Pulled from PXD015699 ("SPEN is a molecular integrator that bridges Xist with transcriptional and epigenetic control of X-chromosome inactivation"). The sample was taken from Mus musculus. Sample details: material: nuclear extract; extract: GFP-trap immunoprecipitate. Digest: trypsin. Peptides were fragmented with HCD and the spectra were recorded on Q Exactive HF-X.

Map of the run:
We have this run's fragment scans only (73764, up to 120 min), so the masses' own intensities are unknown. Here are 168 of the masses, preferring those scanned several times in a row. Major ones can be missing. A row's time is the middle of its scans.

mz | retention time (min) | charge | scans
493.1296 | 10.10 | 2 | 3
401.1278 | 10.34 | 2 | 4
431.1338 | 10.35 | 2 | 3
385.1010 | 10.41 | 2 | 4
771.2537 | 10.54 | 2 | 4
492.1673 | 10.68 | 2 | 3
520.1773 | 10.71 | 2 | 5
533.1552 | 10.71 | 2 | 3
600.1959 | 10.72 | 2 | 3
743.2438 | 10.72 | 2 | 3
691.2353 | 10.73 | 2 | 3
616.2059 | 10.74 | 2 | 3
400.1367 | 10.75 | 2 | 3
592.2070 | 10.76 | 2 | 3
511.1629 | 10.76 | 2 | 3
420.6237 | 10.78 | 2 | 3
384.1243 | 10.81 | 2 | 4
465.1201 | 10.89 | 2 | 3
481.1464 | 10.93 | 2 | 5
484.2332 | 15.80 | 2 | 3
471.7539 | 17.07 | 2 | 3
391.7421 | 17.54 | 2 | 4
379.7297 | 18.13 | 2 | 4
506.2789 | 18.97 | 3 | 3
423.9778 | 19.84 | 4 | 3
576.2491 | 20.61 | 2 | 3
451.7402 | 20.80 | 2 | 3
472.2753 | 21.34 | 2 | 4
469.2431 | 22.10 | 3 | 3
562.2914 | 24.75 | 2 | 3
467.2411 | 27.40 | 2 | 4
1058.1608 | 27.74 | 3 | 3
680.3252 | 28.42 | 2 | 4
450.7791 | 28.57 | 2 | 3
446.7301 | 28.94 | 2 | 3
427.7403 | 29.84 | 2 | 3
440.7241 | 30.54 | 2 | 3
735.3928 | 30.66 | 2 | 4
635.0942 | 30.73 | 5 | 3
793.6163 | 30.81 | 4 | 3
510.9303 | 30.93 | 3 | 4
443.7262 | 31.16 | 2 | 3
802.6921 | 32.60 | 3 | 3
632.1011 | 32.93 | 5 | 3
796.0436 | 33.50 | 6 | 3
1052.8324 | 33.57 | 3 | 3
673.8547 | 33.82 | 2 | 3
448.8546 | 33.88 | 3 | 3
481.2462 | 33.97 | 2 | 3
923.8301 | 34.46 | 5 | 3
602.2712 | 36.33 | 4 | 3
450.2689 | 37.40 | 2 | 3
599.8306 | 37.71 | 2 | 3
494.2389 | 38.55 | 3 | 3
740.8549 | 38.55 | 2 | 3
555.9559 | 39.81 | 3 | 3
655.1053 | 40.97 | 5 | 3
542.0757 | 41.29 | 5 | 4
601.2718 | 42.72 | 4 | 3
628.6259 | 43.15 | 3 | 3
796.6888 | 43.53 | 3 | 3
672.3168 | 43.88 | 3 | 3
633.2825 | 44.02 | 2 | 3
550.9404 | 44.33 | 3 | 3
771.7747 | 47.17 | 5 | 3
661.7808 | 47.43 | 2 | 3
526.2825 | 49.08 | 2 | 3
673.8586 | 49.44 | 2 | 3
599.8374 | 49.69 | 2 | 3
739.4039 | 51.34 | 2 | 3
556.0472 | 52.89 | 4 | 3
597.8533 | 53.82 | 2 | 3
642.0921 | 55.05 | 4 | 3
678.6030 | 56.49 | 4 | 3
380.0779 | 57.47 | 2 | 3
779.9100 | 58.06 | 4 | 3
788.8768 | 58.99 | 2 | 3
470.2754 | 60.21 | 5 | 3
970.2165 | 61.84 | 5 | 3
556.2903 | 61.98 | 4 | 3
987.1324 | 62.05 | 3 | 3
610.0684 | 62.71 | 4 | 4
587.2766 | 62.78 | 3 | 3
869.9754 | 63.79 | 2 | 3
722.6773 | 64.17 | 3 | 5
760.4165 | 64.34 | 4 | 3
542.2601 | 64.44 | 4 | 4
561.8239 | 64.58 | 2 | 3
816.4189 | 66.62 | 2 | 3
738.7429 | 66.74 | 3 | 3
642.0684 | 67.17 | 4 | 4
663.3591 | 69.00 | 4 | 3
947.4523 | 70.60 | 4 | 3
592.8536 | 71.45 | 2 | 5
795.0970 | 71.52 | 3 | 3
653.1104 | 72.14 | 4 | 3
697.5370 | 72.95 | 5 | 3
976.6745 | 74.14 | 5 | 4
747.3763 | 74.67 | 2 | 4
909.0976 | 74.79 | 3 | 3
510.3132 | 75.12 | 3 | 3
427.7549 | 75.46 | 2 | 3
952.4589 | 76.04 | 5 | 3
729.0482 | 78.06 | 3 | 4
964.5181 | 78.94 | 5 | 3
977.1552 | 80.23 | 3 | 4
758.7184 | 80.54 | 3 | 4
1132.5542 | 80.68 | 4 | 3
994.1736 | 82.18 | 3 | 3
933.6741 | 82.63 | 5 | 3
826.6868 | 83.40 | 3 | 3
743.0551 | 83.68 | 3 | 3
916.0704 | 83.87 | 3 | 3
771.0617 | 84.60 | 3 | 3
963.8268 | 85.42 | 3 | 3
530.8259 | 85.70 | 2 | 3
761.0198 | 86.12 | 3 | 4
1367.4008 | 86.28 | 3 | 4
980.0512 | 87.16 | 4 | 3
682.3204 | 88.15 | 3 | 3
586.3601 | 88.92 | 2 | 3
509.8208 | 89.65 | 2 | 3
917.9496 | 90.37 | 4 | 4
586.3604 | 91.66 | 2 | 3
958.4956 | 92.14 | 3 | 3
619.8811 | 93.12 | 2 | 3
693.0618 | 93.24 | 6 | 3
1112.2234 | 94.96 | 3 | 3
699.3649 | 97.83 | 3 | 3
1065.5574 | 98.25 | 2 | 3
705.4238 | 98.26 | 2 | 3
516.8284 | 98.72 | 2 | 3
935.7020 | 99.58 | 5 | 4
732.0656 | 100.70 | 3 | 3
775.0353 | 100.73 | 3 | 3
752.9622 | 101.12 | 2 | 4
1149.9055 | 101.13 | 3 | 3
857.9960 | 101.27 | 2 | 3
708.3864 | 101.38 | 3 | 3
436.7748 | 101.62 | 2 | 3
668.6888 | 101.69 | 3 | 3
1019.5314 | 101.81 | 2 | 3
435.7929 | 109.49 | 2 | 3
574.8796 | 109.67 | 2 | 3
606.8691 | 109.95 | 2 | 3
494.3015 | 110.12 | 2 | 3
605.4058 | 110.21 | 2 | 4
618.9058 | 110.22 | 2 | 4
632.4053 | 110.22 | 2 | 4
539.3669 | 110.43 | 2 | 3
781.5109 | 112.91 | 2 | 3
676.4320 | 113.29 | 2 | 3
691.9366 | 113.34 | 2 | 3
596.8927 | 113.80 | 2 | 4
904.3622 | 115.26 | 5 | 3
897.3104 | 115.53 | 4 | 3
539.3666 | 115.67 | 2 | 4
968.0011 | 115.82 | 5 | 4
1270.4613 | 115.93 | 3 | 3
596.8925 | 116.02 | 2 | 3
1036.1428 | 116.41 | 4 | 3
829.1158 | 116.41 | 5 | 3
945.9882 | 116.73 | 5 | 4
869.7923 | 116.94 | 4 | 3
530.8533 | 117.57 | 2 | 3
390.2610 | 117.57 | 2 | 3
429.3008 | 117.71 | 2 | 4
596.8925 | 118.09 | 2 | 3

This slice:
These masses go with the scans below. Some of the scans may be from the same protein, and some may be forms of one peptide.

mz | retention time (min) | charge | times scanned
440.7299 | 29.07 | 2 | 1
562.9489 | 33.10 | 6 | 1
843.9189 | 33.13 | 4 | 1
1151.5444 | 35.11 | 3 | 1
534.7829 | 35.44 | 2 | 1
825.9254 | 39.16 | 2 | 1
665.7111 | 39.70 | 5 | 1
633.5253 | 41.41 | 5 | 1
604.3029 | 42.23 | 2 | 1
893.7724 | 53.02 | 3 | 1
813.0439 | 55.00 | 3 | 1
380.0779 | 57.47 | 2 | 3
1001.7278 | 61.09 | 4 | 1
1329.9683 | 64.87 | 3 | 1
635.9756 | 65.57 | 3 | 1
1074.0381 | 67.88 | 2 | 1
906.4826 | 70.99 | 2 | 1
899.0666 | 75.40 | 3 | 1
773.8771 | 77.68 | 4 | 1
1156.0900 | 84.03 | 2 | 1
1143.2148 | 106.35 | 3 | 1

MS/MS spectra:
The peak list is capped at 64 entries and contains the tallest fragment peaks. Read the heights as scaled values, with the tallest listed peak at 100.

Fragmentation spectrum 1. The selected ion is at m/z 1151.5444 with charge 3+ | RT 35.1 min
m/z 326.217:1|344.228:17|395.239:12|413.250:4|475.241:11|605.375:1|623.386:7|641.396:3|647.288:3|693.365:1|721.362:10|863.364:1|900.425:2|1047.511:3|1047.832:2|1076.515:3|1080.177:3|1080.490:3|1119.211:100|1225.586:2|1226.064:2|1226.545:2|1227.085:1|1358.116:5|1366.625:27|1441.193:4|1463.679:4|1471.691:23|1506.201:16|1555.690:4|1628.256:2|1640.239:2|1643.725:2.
Proposed peptide: KSKS[Phospho]PIPGQSYLGTERPSSVSSVHSEGDYHR (prob. 0.85)
Protein: Nuclear receptor corepressor 1 (Ncor1, Q60974)
Fragment ions: y25^2+ = 1366.625; y27^2+ = 1471.691; b3 = 344.228; y28-H3PO4^2+ = 1506.201; y3 = 475.241; b6 = 721.362; b6-H3PO4 = 623.386; y25-NH3^2+ = 1358.116; b4-H3PO4 = 413.250; y5 = 647.288; y16^2+ = 900.425; y15 = 1643.725; y22^2+ = 1225.586; a6 = 693.365; y7 = 863.364; b3-H2O = 326.217; b23^2+ = 1227.085

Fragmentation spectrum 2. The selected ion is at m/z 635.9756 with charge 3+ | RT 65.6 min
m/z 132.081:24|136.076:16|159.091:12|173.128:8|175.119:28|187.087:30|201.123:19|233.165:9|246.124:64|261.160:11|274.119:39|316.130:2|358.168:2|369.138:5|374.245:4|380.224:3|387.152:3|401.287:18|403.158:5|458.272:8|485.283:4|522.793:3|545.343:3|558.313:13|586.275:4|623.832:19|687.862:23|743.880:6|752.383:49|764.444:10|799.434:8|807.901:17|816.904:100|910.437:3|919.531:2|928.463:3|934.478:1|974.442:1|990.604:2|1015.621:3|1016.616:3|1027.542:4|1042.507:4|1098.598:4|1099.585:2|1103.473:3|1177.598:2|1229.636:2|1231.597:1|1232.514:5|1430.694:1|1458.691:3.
Proposed peptide: SWEEQMAEVGRSDLIR (prob. 0.99)
Protein: Transcription factor A, mitochondrial (Tfam, P40630)
Fragment ions: y14^2+ = 816.904; a2 = 246.124; y13^2+ = 752.383; b2 = 274.119; y1 = 175.119; y12^2+ = 687.862; y11^2+ = 623.832; y3 = 401.287; y14-H2O^2+ = 807.901; y10^2+ = 558.313; imm(W) = 159.091; y8^2+ = 458.272; y7-NH3 = 799.434; b3 = 403.158; internal EEQ-H2O = 369.138; y10-NH3 = 1098.598; y9^2+ = 522.793; y6^2+ = 380.224; internal EEQ = 387.152; y11-NH3 = 1229.636; internal WE = 316.130

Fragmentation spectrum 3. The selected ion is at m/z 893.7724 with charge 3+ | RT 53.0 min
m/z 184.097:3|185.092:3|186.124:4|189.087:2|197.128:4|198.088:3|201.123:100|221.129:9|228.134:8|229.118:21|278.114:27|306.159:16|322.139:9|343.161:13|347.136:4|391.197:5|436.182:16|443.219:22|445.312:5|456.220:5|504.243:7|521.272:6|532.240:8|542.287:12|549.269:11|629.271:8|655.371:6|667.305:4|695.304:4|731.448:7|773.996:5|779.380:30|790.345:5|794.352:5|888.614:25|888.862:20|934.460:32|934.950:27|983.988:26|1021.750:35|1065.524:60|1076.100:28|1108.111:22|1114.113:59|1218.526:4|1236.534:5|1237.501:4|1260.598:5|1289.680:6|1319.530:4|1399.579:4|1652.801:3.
Proposed peptide: SAYNIYVSESFQEAKDDSAQGKLK selected as M+1 (prob. 0.90)
Protein: Transcription factor A, mitochondrial (Tfam, P40630)
Fragment ions: y19^2+ = 1065.524; y17^2+ = 934.460; y18^2+ = 983.988; b4 = 436.182; b5 = 549.269; b3 = 322.139; b5-NH3 = 532.240; y7 = 731.448; a5 = 521.272; y12 = 1289.680; y4 = 445.312; y22^2+ = 1260.598; internal YNI = 391.197; b6-NH3 = 695.304

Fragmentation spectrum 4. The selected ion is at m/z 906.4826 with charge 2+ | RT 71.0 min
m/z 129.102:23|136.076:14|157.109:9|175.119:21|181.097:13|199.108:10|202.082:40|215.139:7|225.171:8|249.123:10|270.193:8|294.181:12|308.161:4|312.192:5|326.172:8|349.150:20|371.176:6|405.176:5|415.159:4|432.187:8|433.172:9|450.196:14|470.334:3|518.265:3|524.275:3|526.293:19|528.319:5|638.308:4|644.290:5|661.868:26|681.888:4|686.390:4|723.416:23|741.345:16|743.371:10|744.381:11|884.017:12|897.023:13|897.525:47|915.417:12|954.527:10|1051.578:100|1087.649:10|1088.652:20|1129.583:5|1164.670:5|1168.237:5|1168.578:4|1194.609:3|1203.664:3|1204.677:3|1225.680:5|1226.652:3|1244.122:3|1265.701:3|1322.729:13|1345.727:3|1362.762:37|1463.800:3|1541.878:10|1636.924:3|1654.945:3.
Proposed peptide: SNFTPTLPPISENGPLK (prob. 0.99)
Protein: Condensin-2 complex subunit D3 (Ncapd3, Q6ZQK0)
Fragment ions: y10 = 1051.578; b2 = 202.082; y13 = 1362.762; y1-H2O = 129.102; y14-H2O^2+ = 723.416; b3 = 349.150; y10^2+ = 526.293; b4 = 450.196; internal TP-H2O = 181.097; internal PTL-H2O = 294.181; y7 = 744.381; internal FT = 249.123; internal TP = 199.108; y9 = 954.527; b7-H2O = 743.371; b4-NH3 = 433.172; b4-H2O = 432.187; internal TL = 215.139; internal PTL = 312.192; y11 = 1164.670; y5 = 528.319; y13^2+ = 681.888; y12 = 1265.701; y13-NH3 = 1345.727; internal PPISE = 524.275; y14 = 1463.800

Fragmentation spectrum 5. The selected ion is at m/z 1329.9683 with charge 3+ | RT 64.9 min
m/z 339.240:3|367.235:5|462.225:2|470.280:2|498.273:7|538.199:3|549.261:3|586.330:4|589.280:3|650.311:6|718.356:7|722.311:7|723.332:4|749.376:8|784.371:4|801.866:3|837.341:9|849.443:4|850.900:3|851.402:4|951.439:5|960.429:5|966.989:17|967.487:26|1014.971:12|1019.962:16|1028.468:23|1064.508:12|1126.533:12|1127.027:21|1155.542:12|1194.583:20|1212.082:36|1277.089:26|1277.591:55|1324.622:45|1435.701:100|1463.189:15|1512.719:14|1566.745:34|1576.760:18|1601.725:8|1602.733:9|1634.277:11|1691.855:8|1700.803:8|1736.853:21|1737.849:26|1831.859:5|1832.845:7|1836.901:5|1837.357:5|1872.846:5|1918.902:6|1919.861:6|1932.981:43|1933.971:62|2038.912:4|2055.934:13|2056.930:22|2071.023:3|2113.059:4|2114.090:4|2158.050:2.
Proposed peptide: ALMGSFDDKVEDHGVVMSHPVGIMPGSASTSVVTSSEAR (prob. 0.90)
Protein: Nuclear receptor corepressor 1 (Ncor1, Q60974)
Fragment ions: y15 = 1435.701; y20 M+1 = 1933.971; b24^2+ M+1 = 1277.591; y20 = 1932.981; y16 = 1566.745; b24^2+ = 1277.089; y18 M+1 = 1737.849; y20^2+ M+1 = 967.487; b19^2+ = 1028.468; b19 M+1 = 2056.930; y18 = 1736.853; b21^2+ M+1 = 1127.027; y12 = 1194.583; y20^2+ = 966.989; b19-NH3^2+ = 1019.962; b19 = 2055.934; b10 = 1064.508; b21^2+ = 1126.533; b8 = 837.341; b15 M+1 = 1602.733; b16 = 1700.803; y7 = 749.376; b15 = 1601.725; y15^2+ = 718.356; b7 = 722.311; internal PVGIM = 498.273; y6 = 650.311; b18 = 1918.902; internal PVGI = 367.235; b17 = 1831.859; b18-NH3^2+ = 951.439; y36^2+ = 1836.901; b16^2+ M+1 = 851.402; b19-NH3 = 2038.912; b13^2+ = 723.332; b16^2+ = 850.900; y5 = 549.261; b6-H2O = 589.280; y4 = 462.225

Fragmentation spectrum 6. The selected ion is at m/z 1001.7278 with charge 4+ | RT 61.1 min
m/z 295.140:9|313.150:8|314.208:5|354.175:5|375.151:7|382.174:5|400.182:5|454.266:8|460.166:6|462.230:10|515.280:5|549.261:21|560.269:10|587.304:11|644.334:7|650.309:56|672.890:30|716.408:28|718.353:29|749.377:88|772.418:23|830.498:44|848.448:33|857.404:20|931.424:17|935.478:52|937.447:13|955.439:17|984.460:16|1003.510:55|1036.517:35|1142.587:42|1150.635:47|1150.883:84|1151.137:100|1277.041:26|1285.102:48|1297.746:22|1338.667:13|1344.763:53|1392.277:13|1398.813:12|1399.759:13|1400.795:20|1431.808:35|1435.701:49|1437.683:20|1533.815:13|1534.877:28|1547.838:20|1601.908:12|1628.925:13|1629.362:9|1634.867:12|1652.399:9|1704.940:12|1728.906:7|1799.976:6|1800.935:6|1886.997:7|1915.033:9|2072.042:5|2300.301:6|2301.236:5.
Proposed peptide: ALMGSFDDKVEDHGVVM[Oxidation]SHPVGIMPGSASTSVVTSSEAR (prob. 0.45); or ALM[Oxidation]GSFDDKVEDHGVVMSHPVGIMPGSASTSVVTSSEAR (prob. 0.20); or ALMGSFDDKVEDHGVVMSHPVGIM[Oxidation]PGSASTSVVTSSEAR (prob. 0.20)
Protein: Nuclear receptor corepressor 1 (Ncor1, Q60974)
Fragment ions for the first candidate: y7 = 749.377; y6 = 650.309; y9 = 935.478; y15 = 1435.701; b24^2+ = 1285.102; y10 = 1036.517; y8 = 848.448; y15^2+ = 718.353; y5 = 549.261; y4 = 462.230; internal PGSA = 313.150; internal SSEA = 375.151; internal PGSAS = 400.182

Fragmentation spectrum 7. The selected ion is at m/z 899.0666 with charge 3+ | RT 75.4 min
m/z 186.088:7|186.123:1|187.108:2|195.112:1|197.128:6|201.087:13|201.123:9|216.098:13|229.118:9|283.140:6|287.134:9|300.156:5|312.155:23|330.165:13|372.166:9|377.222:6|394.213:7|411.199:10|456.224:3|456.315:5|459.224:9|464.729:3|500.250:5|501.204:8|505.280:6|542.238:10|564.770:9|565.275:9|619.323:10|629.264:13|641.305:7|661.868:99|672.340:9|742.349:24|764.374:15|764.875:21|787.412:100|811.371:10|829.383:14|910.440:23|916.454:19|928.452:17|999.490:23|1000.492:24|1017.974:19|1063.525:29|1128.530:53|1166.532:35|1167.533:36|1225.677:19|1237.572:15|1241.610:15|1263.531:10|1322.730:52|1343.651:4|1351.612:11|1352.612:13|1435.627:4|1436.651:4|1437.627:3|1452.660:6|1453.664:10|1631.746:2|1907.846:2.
Proposed peptide: no confident match
Several fragments fit a peptide of similar m/z: AYHEQLSVAEITNACFEPANQMVK/3 at m/z 898.43, with b3 = 372.166; y3 = 377.222; y4 = 505.280; y5 = 619.323; b5 = 629.264; b6 = 742.349; y7 = 787.412; b7 = 829.383; y8 = 916.454; b8 = 928.452; b9 = 999.490; y9 = 1063.525; b10 = 1128.530; y10 = 1166.532; y11 = 1237.572; b11 = 1241.610; y12 = 1351.612; y13 = 1452.660

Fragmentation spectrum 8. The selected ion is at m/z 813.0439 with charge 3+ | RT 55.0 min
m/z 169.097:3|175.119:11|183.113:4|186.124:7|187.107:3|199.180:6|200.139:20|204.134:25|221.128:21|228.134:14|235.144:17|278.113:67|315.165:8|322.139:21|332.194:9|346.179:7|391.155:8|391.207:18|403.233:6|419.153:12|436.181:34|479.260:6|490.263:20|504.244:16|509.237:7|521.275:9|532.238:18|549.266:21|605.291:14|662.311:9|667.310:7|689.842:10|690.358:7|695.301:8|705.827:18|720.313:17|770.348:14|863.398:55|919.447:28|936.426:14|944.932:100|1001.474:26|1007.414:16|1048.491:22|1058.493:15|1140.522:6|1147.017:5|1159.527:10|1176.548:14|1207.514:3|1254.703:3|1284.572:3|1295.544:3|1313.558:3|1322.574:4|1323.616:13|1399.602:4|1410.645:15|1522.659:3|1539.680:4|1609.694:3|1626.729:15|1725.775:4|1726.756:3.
Proposed peptide: SAYNIYVSESFQEAKDDSAQGK (prob. 0.99)
Protein: Transcription factor A, mitochondrial (Tfam, P40630)
Fragment ions: y17^2+ = 944.932; internal YN = 278.113; y16^2+ = 863.398; b4 = 436.181; y9 = 919.447; y18^2+ = 1001.474; y2 = 204.134; y10 = 1048.491; b5 = 549.266; b3 = 322.139; y5 = 490.263; internal AK = 200.139; b5-NH3 = 532.238; y13^2+ = 705.827; y7 = 720.313; y15 = 1626.729; y13 = 1410.645; y19^2+ = 1058.493; y11 = 1176.548; internal NI = 228.134; y14^2+ = 770.348; y17-NH3^2+ = 936.426; y6 = 605.291; y12 = 1323.616; b4-NH3 = 419.153; y11-NH3 = 1159.527; y3 = 332.194; y12^2+ = 662.311; b6-NH3 = 695.301; y3-NH3 = 315.165; y2-H2O = 186.124; y4 = 403.233; y14 = 1539.680; y16 = 1725.775; y14-NH3 = 1522.659; y2-NH3 = 187.107; y15-NH3 = 1609.694

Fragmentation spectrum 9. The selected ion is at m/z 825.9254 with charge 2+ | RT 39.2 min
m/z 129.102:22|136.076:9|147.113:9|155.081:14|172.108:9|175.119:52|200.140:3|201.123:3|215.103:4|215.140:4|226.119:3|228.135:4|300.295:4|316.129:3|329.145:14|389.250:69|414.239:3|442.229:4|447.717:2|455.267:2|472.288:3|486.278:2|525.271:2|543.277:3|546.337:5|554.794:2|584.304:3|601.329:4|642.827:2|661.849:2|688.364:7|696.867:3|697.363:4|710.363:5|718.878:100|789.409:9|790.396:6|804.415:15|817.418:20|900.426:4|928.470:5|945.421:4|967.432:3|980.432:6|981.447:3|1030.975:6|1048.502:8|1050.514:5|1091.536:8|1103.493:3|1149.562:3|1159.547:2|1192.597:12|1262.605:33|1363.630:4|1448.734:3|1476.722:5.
Proposed peptide: VDNLTYRTSPDTLR (prob. 0.99)
Protein: Serine/arginine-rich splicing factor 2 (Srsf2, Q62093)
Fragment ions: y12^2+ = 718.878; y3 = 389.250; y1 = 175.119; b11 = 1262.605; parent-NH3^2+ = 817.418; b3 = 329.145; y10-NH3 = 1192.597; y7 = 789.409; imm(Y) = 136.076; y9-NH3 = 1091.536; y6 = 688.364; b13 = 1476.722; b9 = 1050.514; y12-NH3^2+ = 710.363; y5 = 601.329; internal LT = 215.140; b2 = 215.103; internal NL = 228.135; b4 = 442.229; a13 = 1448.734; internal NL-CO = 200.140; y5-NH3 = 584.304; b5 = 543.277; b5-H2O = 525.271; y9^2+ = 554.794; y11^2+ = 661.849

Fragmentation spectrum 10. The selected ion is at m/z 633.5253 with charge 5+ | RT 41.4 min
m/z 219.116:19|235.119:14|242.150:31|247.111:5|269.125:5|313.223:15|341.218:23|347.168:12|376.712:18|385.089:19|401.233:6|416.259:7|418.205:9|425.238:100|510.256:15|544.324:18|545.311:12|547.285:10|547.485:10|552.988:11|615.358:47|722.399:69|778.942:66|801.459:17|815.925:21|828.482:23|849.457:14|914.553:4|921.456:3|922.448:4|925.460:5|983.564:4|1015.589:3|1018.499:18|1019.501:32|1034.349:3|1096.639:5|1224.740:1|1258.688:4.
Proposed peptide: no peptide assigned
Several fragments fit a peptide of similar m/z: AGLVIGKGGETIKQLQER/3 at m/z 633.03, with b3 = 242.150; b4 = 341.218; y6 = 801.459; y8 = 1015.589; b12 = 1096.639

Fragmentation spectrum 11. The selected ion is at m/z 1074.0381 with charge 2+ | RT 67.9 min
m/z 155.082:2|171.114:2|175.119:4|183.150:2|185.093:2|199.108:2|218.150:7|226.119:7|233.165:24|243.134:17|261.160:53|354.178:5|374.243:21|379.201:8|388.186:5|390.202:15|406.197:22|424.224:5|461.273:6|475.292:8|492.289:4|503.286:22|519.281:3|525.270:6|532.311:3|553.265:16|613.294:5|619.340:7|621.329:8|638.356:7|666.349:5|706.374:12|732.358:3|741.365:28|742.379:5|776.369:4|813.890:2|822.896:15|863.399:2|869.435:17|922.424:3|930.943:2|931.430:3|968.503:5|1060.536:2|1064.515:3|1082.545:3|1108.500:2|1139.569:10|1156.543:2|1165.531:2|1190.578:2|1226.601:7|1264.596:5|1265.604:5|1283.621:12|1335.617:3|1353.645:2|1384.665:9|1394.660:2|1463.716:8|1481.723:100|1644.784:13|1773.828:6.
Proposed peptide: LFIEYPTGSGNVYSSASGVAK (prob. 0.99)
Protein: Probable E3 ubiquitin-protein ligase IRF2BPL (Irf2bpl, Q8K3X4)
Fragment ions: y16 = 1481.723; b2 = 261.160; y16^2+ = 741.365; a2 = 233.165; internal IEY = 406.197; b4 = 503.286; b3 = 374.243; internal IE = 243.134; y9 = 869.435; internal FIEY = 553.265; internal FIE = 390.202; y17^2+ = 822.896; y17 = 1644.784; y14 = 1283.621; y8 = 706.374; y12 = 1139.569; y15 = 1384.665; a4 = 475.292; y16-H2O = 1463.716; y13 = 1226.601; a5 = 638.356; y2 = 218.150; y7 = 619.340; b17 = 1773.828; y5 = 461.273; internal IEY-H2O = 388.186; b5 = 666.349; y10 = 968.503; y14-H2O = 1265.604; y11 = 1082.545; y16-H2O^2+ = 732.358; y6 = 532.311; internal PT = 199.108; y17-H2O^2+ = 813.890; internal VA = 171.114

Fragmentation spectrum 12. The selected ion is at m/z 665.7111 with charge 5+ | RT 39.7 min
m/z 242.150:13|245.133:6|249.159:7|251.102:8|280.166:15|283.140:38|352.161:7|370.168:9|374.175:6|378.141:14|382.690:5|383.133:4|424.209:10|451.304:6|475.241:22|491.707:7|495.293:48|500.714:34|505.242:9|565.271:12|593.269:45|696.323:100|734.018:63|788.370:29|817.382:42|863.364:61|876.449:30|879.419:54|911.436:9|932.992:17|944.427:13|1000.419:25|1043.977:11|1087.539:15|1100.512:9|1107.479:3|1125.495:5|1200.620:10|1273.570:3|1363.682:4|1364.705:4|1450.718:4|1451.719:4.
Compared with scan 1, the neutral mass is about 128.09 Da lighter. Recurring here: that scan's y3 and y7. Shifted by that mass: that scan's b6 to 593.269 (b5 here).
Proposed peptide: SKS[Phospho]PIPGQSYLGTERPSSVSSVHSEGDYHR (prob. 0.80); or S[Phospho]KSPIPGQSYLGTERPSSVSSVHSEGDYHR (prob. 0.10)
Protein: Nuclear receptor corepressor 1 (Ncor1, Q60974)
Fragment ions for the first candidate: y19^3+ = 696.323; y20^3+ = 734.018; y7 = 863.364; b5-H3PO4 = 495.293; b5 = 593.269; y22^3+ = 817.382; internal PGQ = 283.140; y8^2+ = 500.714; y21^3+ = 788.370; y8 = 1000.419; y3 = 475.241; internal S[Phospho]PI = 378.141; b9-H2O = 944.427; a5 = 565.271; y19^2+ = 1043.977; y25^3+ = 911.436; y20^2+ = 1100.512; internal SY = 251.102; y8-H2O^2+ = 491.707; b7^2+ = 374.175; b10 = 1125.495; b3 = 383.133; b10-H2O = 1107.479; y11 = 1273.570

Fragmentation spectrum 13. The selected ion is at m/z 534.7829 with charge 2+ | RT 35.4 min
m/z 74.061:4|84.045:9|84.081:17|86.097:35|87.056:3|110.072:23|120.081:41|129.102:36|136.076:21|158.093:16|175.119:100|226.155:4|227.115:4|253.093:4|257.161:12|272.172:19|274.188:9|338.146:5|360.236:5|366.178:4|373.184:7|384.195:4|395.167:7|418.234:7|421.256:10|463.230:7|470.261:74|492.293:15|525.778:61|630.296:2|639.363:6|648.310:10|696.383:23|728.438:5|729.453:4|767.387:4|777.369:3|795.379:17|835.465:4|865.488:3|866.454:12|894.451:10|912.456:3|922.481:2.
Proposed peptide: ESRGFAFVR (prob. 0.99)
Protein: Serine/arginine-rich splicing factor 2 (Srsf2, Q62093)
Fragment ions: y1 = 175.119; y8^2+ = 470.261; parent-H2O^2+ = 525.778; imm(F) = 120.081; y6 = 696.383; b7 = 795.379; y1-NH3 = 158.093; y4 = 492.293; y2-NH3 = 257.161; a8 = 866.454; b8 = 894.451; b6 = 648.310; y3 = 421.256; y2 = 274.188; imm(E-H2O) = 84.045; y7-NH3^2+ = 418.234; b3 = 373.184; y5 = 639.363; a7 = 767.387; y7-NH3 = 835.465; b7-H2O = 777.369; b6-H2O = 630.296

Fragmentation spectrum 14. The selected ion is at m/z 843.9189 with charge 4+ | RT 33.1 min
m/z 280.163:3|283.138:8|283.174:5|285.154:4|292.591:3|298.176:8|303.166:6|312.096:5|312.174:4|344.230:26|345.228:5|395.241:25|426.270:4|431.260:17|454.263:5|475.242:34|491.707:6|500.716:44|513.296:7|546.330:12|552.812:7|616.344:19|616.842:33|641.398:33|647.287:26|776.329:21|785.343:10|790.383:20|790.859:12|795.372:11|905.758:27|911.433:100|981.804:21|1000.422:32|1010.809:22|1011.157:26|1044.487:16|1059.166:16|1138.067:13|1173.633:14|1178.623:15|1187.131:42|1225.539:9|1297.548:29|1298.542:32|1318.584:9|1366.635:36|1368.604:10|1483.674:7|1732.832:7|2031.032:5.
Relative to scan 1, this peptide measures about 79.96 Da lighter. Recurring here: that scan's b3, y3, y5 and y25^2+. Moved by the same mass: that scan's b6 to 641.398.
Proposed peptide: KSKSPIPGQSYLGTERPSSVSSVHSEGDYHR (prob. 0.90)
Protein: Nuclear receptor corepressor 1 (Ncor1, Q60974)
Fragment ions: y25^3+ = 911.433; y8^2+ = 500.716; b23^2+ = 1187.131; y25^2+ = 1366.635; y3 = 475.242; b6 = 641.398; y8 = 1000.422; b3 = 344.230; y5 = 647.287; y6 = 776.329; b4 = 431.260; b23-NH3^2+ = 1178.623; b11 = 1173.633; internal PGQ = 283.138; internal SPI = 298.176; y8-H2O^2+ = 491.707; internal SKS = 303.166; internal SKS-H2O = 285.154; y2 = 312.174; internal KSPI = 426.270

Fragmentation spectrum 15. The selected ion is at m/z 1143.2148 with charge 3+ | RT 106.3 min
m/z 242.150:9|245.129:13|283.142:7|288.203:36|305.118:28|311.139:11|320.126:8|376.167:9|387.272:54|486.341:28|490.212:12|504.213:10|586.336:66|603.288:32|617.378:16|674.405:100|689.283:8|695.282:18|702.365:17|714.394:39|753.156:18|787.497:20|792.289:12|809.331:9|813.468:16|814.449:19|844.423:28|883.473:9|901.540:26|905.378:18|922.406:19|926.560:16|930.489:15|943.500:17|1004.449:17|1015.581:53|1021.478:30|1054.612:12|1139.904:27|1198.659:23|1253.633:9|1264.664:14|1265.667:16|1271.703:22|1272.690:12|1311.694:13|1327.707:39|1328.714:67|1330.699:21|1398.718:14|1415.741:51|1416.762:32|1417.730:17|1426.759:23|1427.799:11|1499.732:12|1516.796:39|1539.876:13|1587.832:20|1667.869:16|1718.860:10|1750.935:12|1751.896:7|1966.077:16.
Proposed peptide: GFDPFMNLVIDECVEMATSGQQNNIGMVVIR (prob. 0.99)
Protein: Small nuclear ribonucleoprotein G (Snrpg, P62309)
Fragment ions: y6 = 674.405; y12 = 1328.714; y3 = 387.272; y9 = 1015.581; y13 = 1415.741; y14 = 1516.796; y2 = 288.203; b9 = 1021.478; y4 = 486.341; y8 = 901.540; y11 = 1271.703; y15 = 1587.832; y7 = 787.497; b8 = 922.406; b8-NH3 = 905.378; b6 = 695.282; b9-NH3 = 1004.449; internal PFMNLV = 702.365; y5 = 617.378; y13-NH3 = 1398.718; internal PF = 245.129; y12-NH3 = 1311.694; internal PFMN = 490.212; b7-NH3 = 792.289; y16 = 1718.860; y23^2+ = 1253.633; b7 = 809.331; b3 = 320.126

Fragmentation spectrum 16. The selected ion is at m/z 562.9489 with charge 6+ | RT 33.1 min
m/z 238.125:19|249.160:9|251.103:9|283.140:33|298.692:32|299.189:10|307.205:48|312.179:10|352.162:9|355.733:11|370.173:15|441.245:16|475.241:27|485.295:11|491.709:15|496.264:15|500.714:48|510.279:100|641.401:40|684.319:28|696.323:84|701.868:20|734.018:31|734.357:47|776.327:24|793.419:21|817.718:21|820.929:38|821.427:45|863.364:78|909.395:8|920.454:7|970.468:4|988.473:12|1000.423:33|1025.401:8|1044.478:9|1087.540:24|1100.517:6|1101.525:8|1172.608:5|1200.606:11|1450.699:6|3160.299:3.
Same neutral mass as scan 14, in a different charge state and at about the same time. Shared peaks include that scan's b6, y2, y3, y6, y8 and y8^2+.
Proposed peptide: KSKSPIPGQSYLGTERPSSVSSVHSEGDYHR (prob. 0.90)
Protein: Nuclear receptor corepressor 1 (Ncor1, Q60974)
Fragment ions: y19^3+ = 696.323; y7 = 863.364; y8^2+ = 500.714; y20^3+ M+1 = 734.357; b6 = 641.401; y8 = 1000.423; internal PGQ = 283.140; y20^3+ = 734.018; y3 = 475.241; y6 = 776.327; y3^2+ = 238.125; internal PGQS = 370.173; y8-H2O^2+ = 491.709; y2 = 312.179; y20^2+ = 1100.517

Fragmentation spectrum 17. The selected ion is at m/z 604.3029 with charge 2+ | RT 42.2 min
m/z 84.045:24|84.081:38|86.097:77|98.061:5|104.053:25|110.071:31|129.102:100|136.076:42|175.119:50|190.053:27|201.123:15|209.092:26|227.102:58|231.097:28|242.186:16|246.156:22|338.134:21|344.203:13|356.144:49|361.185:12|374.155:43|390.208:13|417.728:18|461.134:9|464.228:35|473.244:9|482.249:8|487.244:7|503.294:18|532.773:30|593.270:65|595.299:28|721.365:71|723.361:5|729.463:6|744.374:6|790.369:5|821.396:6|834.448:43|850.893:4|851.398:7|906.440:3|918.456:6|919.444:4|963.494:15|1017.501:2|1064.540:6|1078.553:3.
Proposed peptide: [Acetyl]-TTELKETMGR (prob. 0.99)
Protein: Zinc finger protein 105 (Zfp105, G3X9I0)
Fragment ions: imm(L/I) = 86.097; y6 = 721.365; y5 = 593.270; b2-H2O = 227.102; y1 = 175.119; b3-H2O = 356.144; y7 = 834.448; b3 = 374.155; imm(K-NH3) = 84.081; y4 = 464.228; y9^2+ = 532.773; internal TE = 231.097; parent-H2O^2+ = 595.299; imm(M) = 104.053; imm(E-H2O) = 84.045; y7^2+ = 417.728; internal LK = 242.186; y8 = 963.494; y6^2+ = 361.185; y8-H2O^2+ = 473.244; y8^2+ = 482.249; b4 = 487.244; y9 = 1064.540; b6 = 744.374

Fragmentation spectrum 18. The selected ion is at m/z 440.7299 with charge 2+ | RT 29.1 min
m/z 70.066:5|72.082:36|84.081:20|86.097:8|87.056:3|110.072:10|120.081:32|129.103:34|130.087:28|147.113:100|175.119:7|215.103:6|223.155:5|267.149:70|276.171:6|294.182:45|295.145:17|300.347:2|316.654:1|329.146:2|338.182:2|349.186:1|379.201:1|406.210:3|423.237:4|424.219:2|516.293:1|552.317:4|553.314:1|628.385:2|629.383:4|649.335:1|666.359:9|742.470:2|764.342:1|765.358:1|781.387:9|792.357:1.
Against scan 9, the neutral mass is about 770.39 Da lighter. Shared peaks include that scan's b2, b3 and y1.
Proposed peptide: VDNLTYR (prob. 0.99)
Protein: Serine/arginine-rich splicing factor 2 (Srsf2, Q62093)
Fragment ions: imm(V) = 72.082; y5 = 666.359; y6 = 781.387; imm(L/I) = 86.097; y1 = 175.119; b2 = 215.103; y4 = 552.317; imm(N) = 87.056; y2 = 338.182; b3 = 329.146; b4-H2O = 424.219; y5-NH3 = 649.335

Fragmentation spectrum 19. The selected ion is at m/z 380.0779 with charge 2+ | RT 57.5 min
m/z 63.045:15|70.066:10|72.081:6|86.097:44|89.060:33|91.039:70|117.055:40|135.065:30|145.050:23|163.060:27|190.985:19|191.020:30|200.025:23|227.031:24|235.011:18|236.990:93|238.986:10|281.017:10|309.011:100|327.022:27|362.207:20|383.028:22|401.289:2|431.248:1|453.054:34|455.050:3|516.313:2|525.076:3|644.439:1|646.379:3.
Proposed peptide: no confident match

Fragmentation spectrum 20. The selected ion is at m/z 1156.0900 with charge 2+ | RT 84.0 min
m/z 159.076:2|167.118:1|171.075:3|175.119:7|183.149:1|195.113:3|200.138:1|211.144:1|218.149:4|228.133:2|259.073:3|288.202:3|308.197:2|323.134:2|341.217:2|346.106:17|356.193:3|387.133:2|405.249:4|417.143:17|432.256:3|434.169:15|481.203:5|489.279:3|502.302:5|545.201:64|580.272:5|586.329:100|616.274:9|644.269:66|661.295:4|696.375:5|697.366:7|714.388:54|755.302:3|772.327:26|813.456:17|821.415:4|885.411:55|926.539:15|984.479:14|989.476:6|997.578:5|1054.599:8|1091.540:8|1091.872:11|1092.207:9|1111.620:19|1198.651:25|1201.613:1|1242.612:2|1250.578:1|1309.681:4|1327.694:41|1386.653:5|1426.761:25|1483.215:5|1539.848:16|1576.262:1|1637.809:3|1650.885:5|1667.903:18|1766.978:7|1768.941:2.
Proposed peptide: none found

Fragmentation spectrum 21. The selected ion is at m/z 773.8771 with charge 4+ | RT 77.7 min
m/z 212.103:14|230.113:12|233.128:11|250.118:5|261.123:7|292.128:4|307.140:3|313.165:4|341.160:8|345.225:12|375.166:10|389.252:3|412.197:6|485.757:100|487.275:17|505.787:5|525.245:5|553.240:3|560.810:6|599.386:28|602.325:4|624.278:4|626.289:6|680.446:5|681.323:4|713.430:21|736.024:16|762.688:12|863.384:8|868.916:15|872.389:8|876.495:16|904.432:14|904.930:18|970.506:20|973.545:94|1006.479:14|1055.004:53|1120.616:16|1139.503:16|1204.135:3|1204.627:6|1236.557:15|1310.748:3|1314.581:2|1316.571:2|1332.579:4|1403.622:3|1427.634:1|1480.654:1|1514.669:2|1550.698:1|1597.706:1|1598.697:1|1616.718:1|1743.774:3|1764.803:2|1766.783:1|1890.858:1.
Proposed peptide: QTPGWAWEDRPSSTGSTQFPYNPLTIR (prob. 0.90)
Protein: Nuclear receptor corepressor 1 (Ncor1, Q60974)
Fragment ions: y8 = 973.545; y5 = 599.386; y6 = 713.430; y8^2+ = 487.275; y7 = 876.495; y9 = 1120.616; b2-H2O = 212.103; b2 = 230.113; internal PYN = 375.166; b16-H2O^2+ = 863.384; internal PGW = 341.160; b16^2+ = 872.389; internal PGWA = 412.197; y9^2+ = 560.810; b6-NH3 = 624.278; b16 = 1743.774; y3 = 389.252; b5-NH3 = 553.240; b13-H2O = 1480.654

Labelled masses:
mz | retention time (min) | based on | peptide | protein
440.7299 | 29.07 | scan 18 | VDNLTYR | Srsf2
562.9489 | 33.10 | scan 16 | KSKSPIPGQSYLGTERPSSVSSVHSEGDYHR | Ncor1
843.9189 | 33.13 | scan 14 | KSKSPIPGQSYLGTERPSSVSSVHSEGDYHR | Ncor1
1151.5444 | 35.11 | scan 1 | KSKS[Phospho]PIPGQSYLGTERPSSVSSVHSEGDYHR | Ncor1
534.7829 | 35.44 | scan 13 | ESRGFAFVR | Srsf2
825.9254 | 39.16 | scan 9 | VDNLTYRTSPDTLR | Srsf2
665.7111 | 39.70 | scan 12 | SKS[Phospho]PIPGQSYLGTERPSSVSSVHSEGDYHR (site uncertain) | Ncor1
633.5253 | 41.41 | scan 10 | unknown | -
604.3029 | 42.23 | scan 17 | [Acetyl]-TTELKETMGR | Zfp105
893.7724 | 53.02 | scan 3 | SAYNIYVSESFQEAKDDSAQGKLK selected as M+1 | Tfam
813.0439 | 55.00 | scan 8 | SAYNIYVSESFQEAKDDSAQGK | Tfam
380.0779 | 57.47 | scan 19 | unknown | -
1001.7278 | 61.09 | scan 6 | ALMGSFDDKVEDHGVVM[Oxidation]SHPVGIMPGSASTSVVTSSEAR (site uncertain) | Ncor1
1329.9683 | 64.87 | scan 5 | ALMGSFDDKVEDHGVVMSHPVGIMPGSASTSVVTSSEAR | Ncor1
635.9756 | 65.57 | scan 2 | SWEEQMAEVGRSDLIR | Tfam
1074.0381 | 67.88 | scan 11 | LFIEYPTGSGNVYSSASGVAK | Irf2bpl
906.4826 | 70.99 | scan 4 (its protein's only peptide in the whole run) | SNFTPTLPPISENGPLK | Ncapd3 (rests on one peptide)
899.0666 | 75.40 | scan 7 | unknown | -
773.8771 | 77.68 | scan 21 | QTPGWAWEDRPSSTGSTQFPYNPLTIR | Ncor1
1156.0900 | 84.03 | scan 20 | unknown | -
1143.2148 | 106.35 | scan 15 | GFDPFMNLVIDECVEMATSGQQNNIGMVVIR | Snrpg

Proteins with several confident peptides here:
- Scans 1, 5, 6, 12, 14, 16 and 21: 4 peptides of Nuclear receptor corepressor 1 (Ncor1, Q60974). These scans cover residues 2284-2322 and 2347-2404 of its 2453 residues.
- Scans 2, 3 and 8: 3 peptides of Transcription factor A, mitochondrial (Tfam, P40630). These scans cover residues 159-182 and 216-231 of its 243 residues.
- Scans 9, 13 and 18: 3 peptides of Serine/arginine-rich splicing factor 2 (Srsf2, Q62093). These scans cover residues 18-31 and 53-61 of its 221 residues.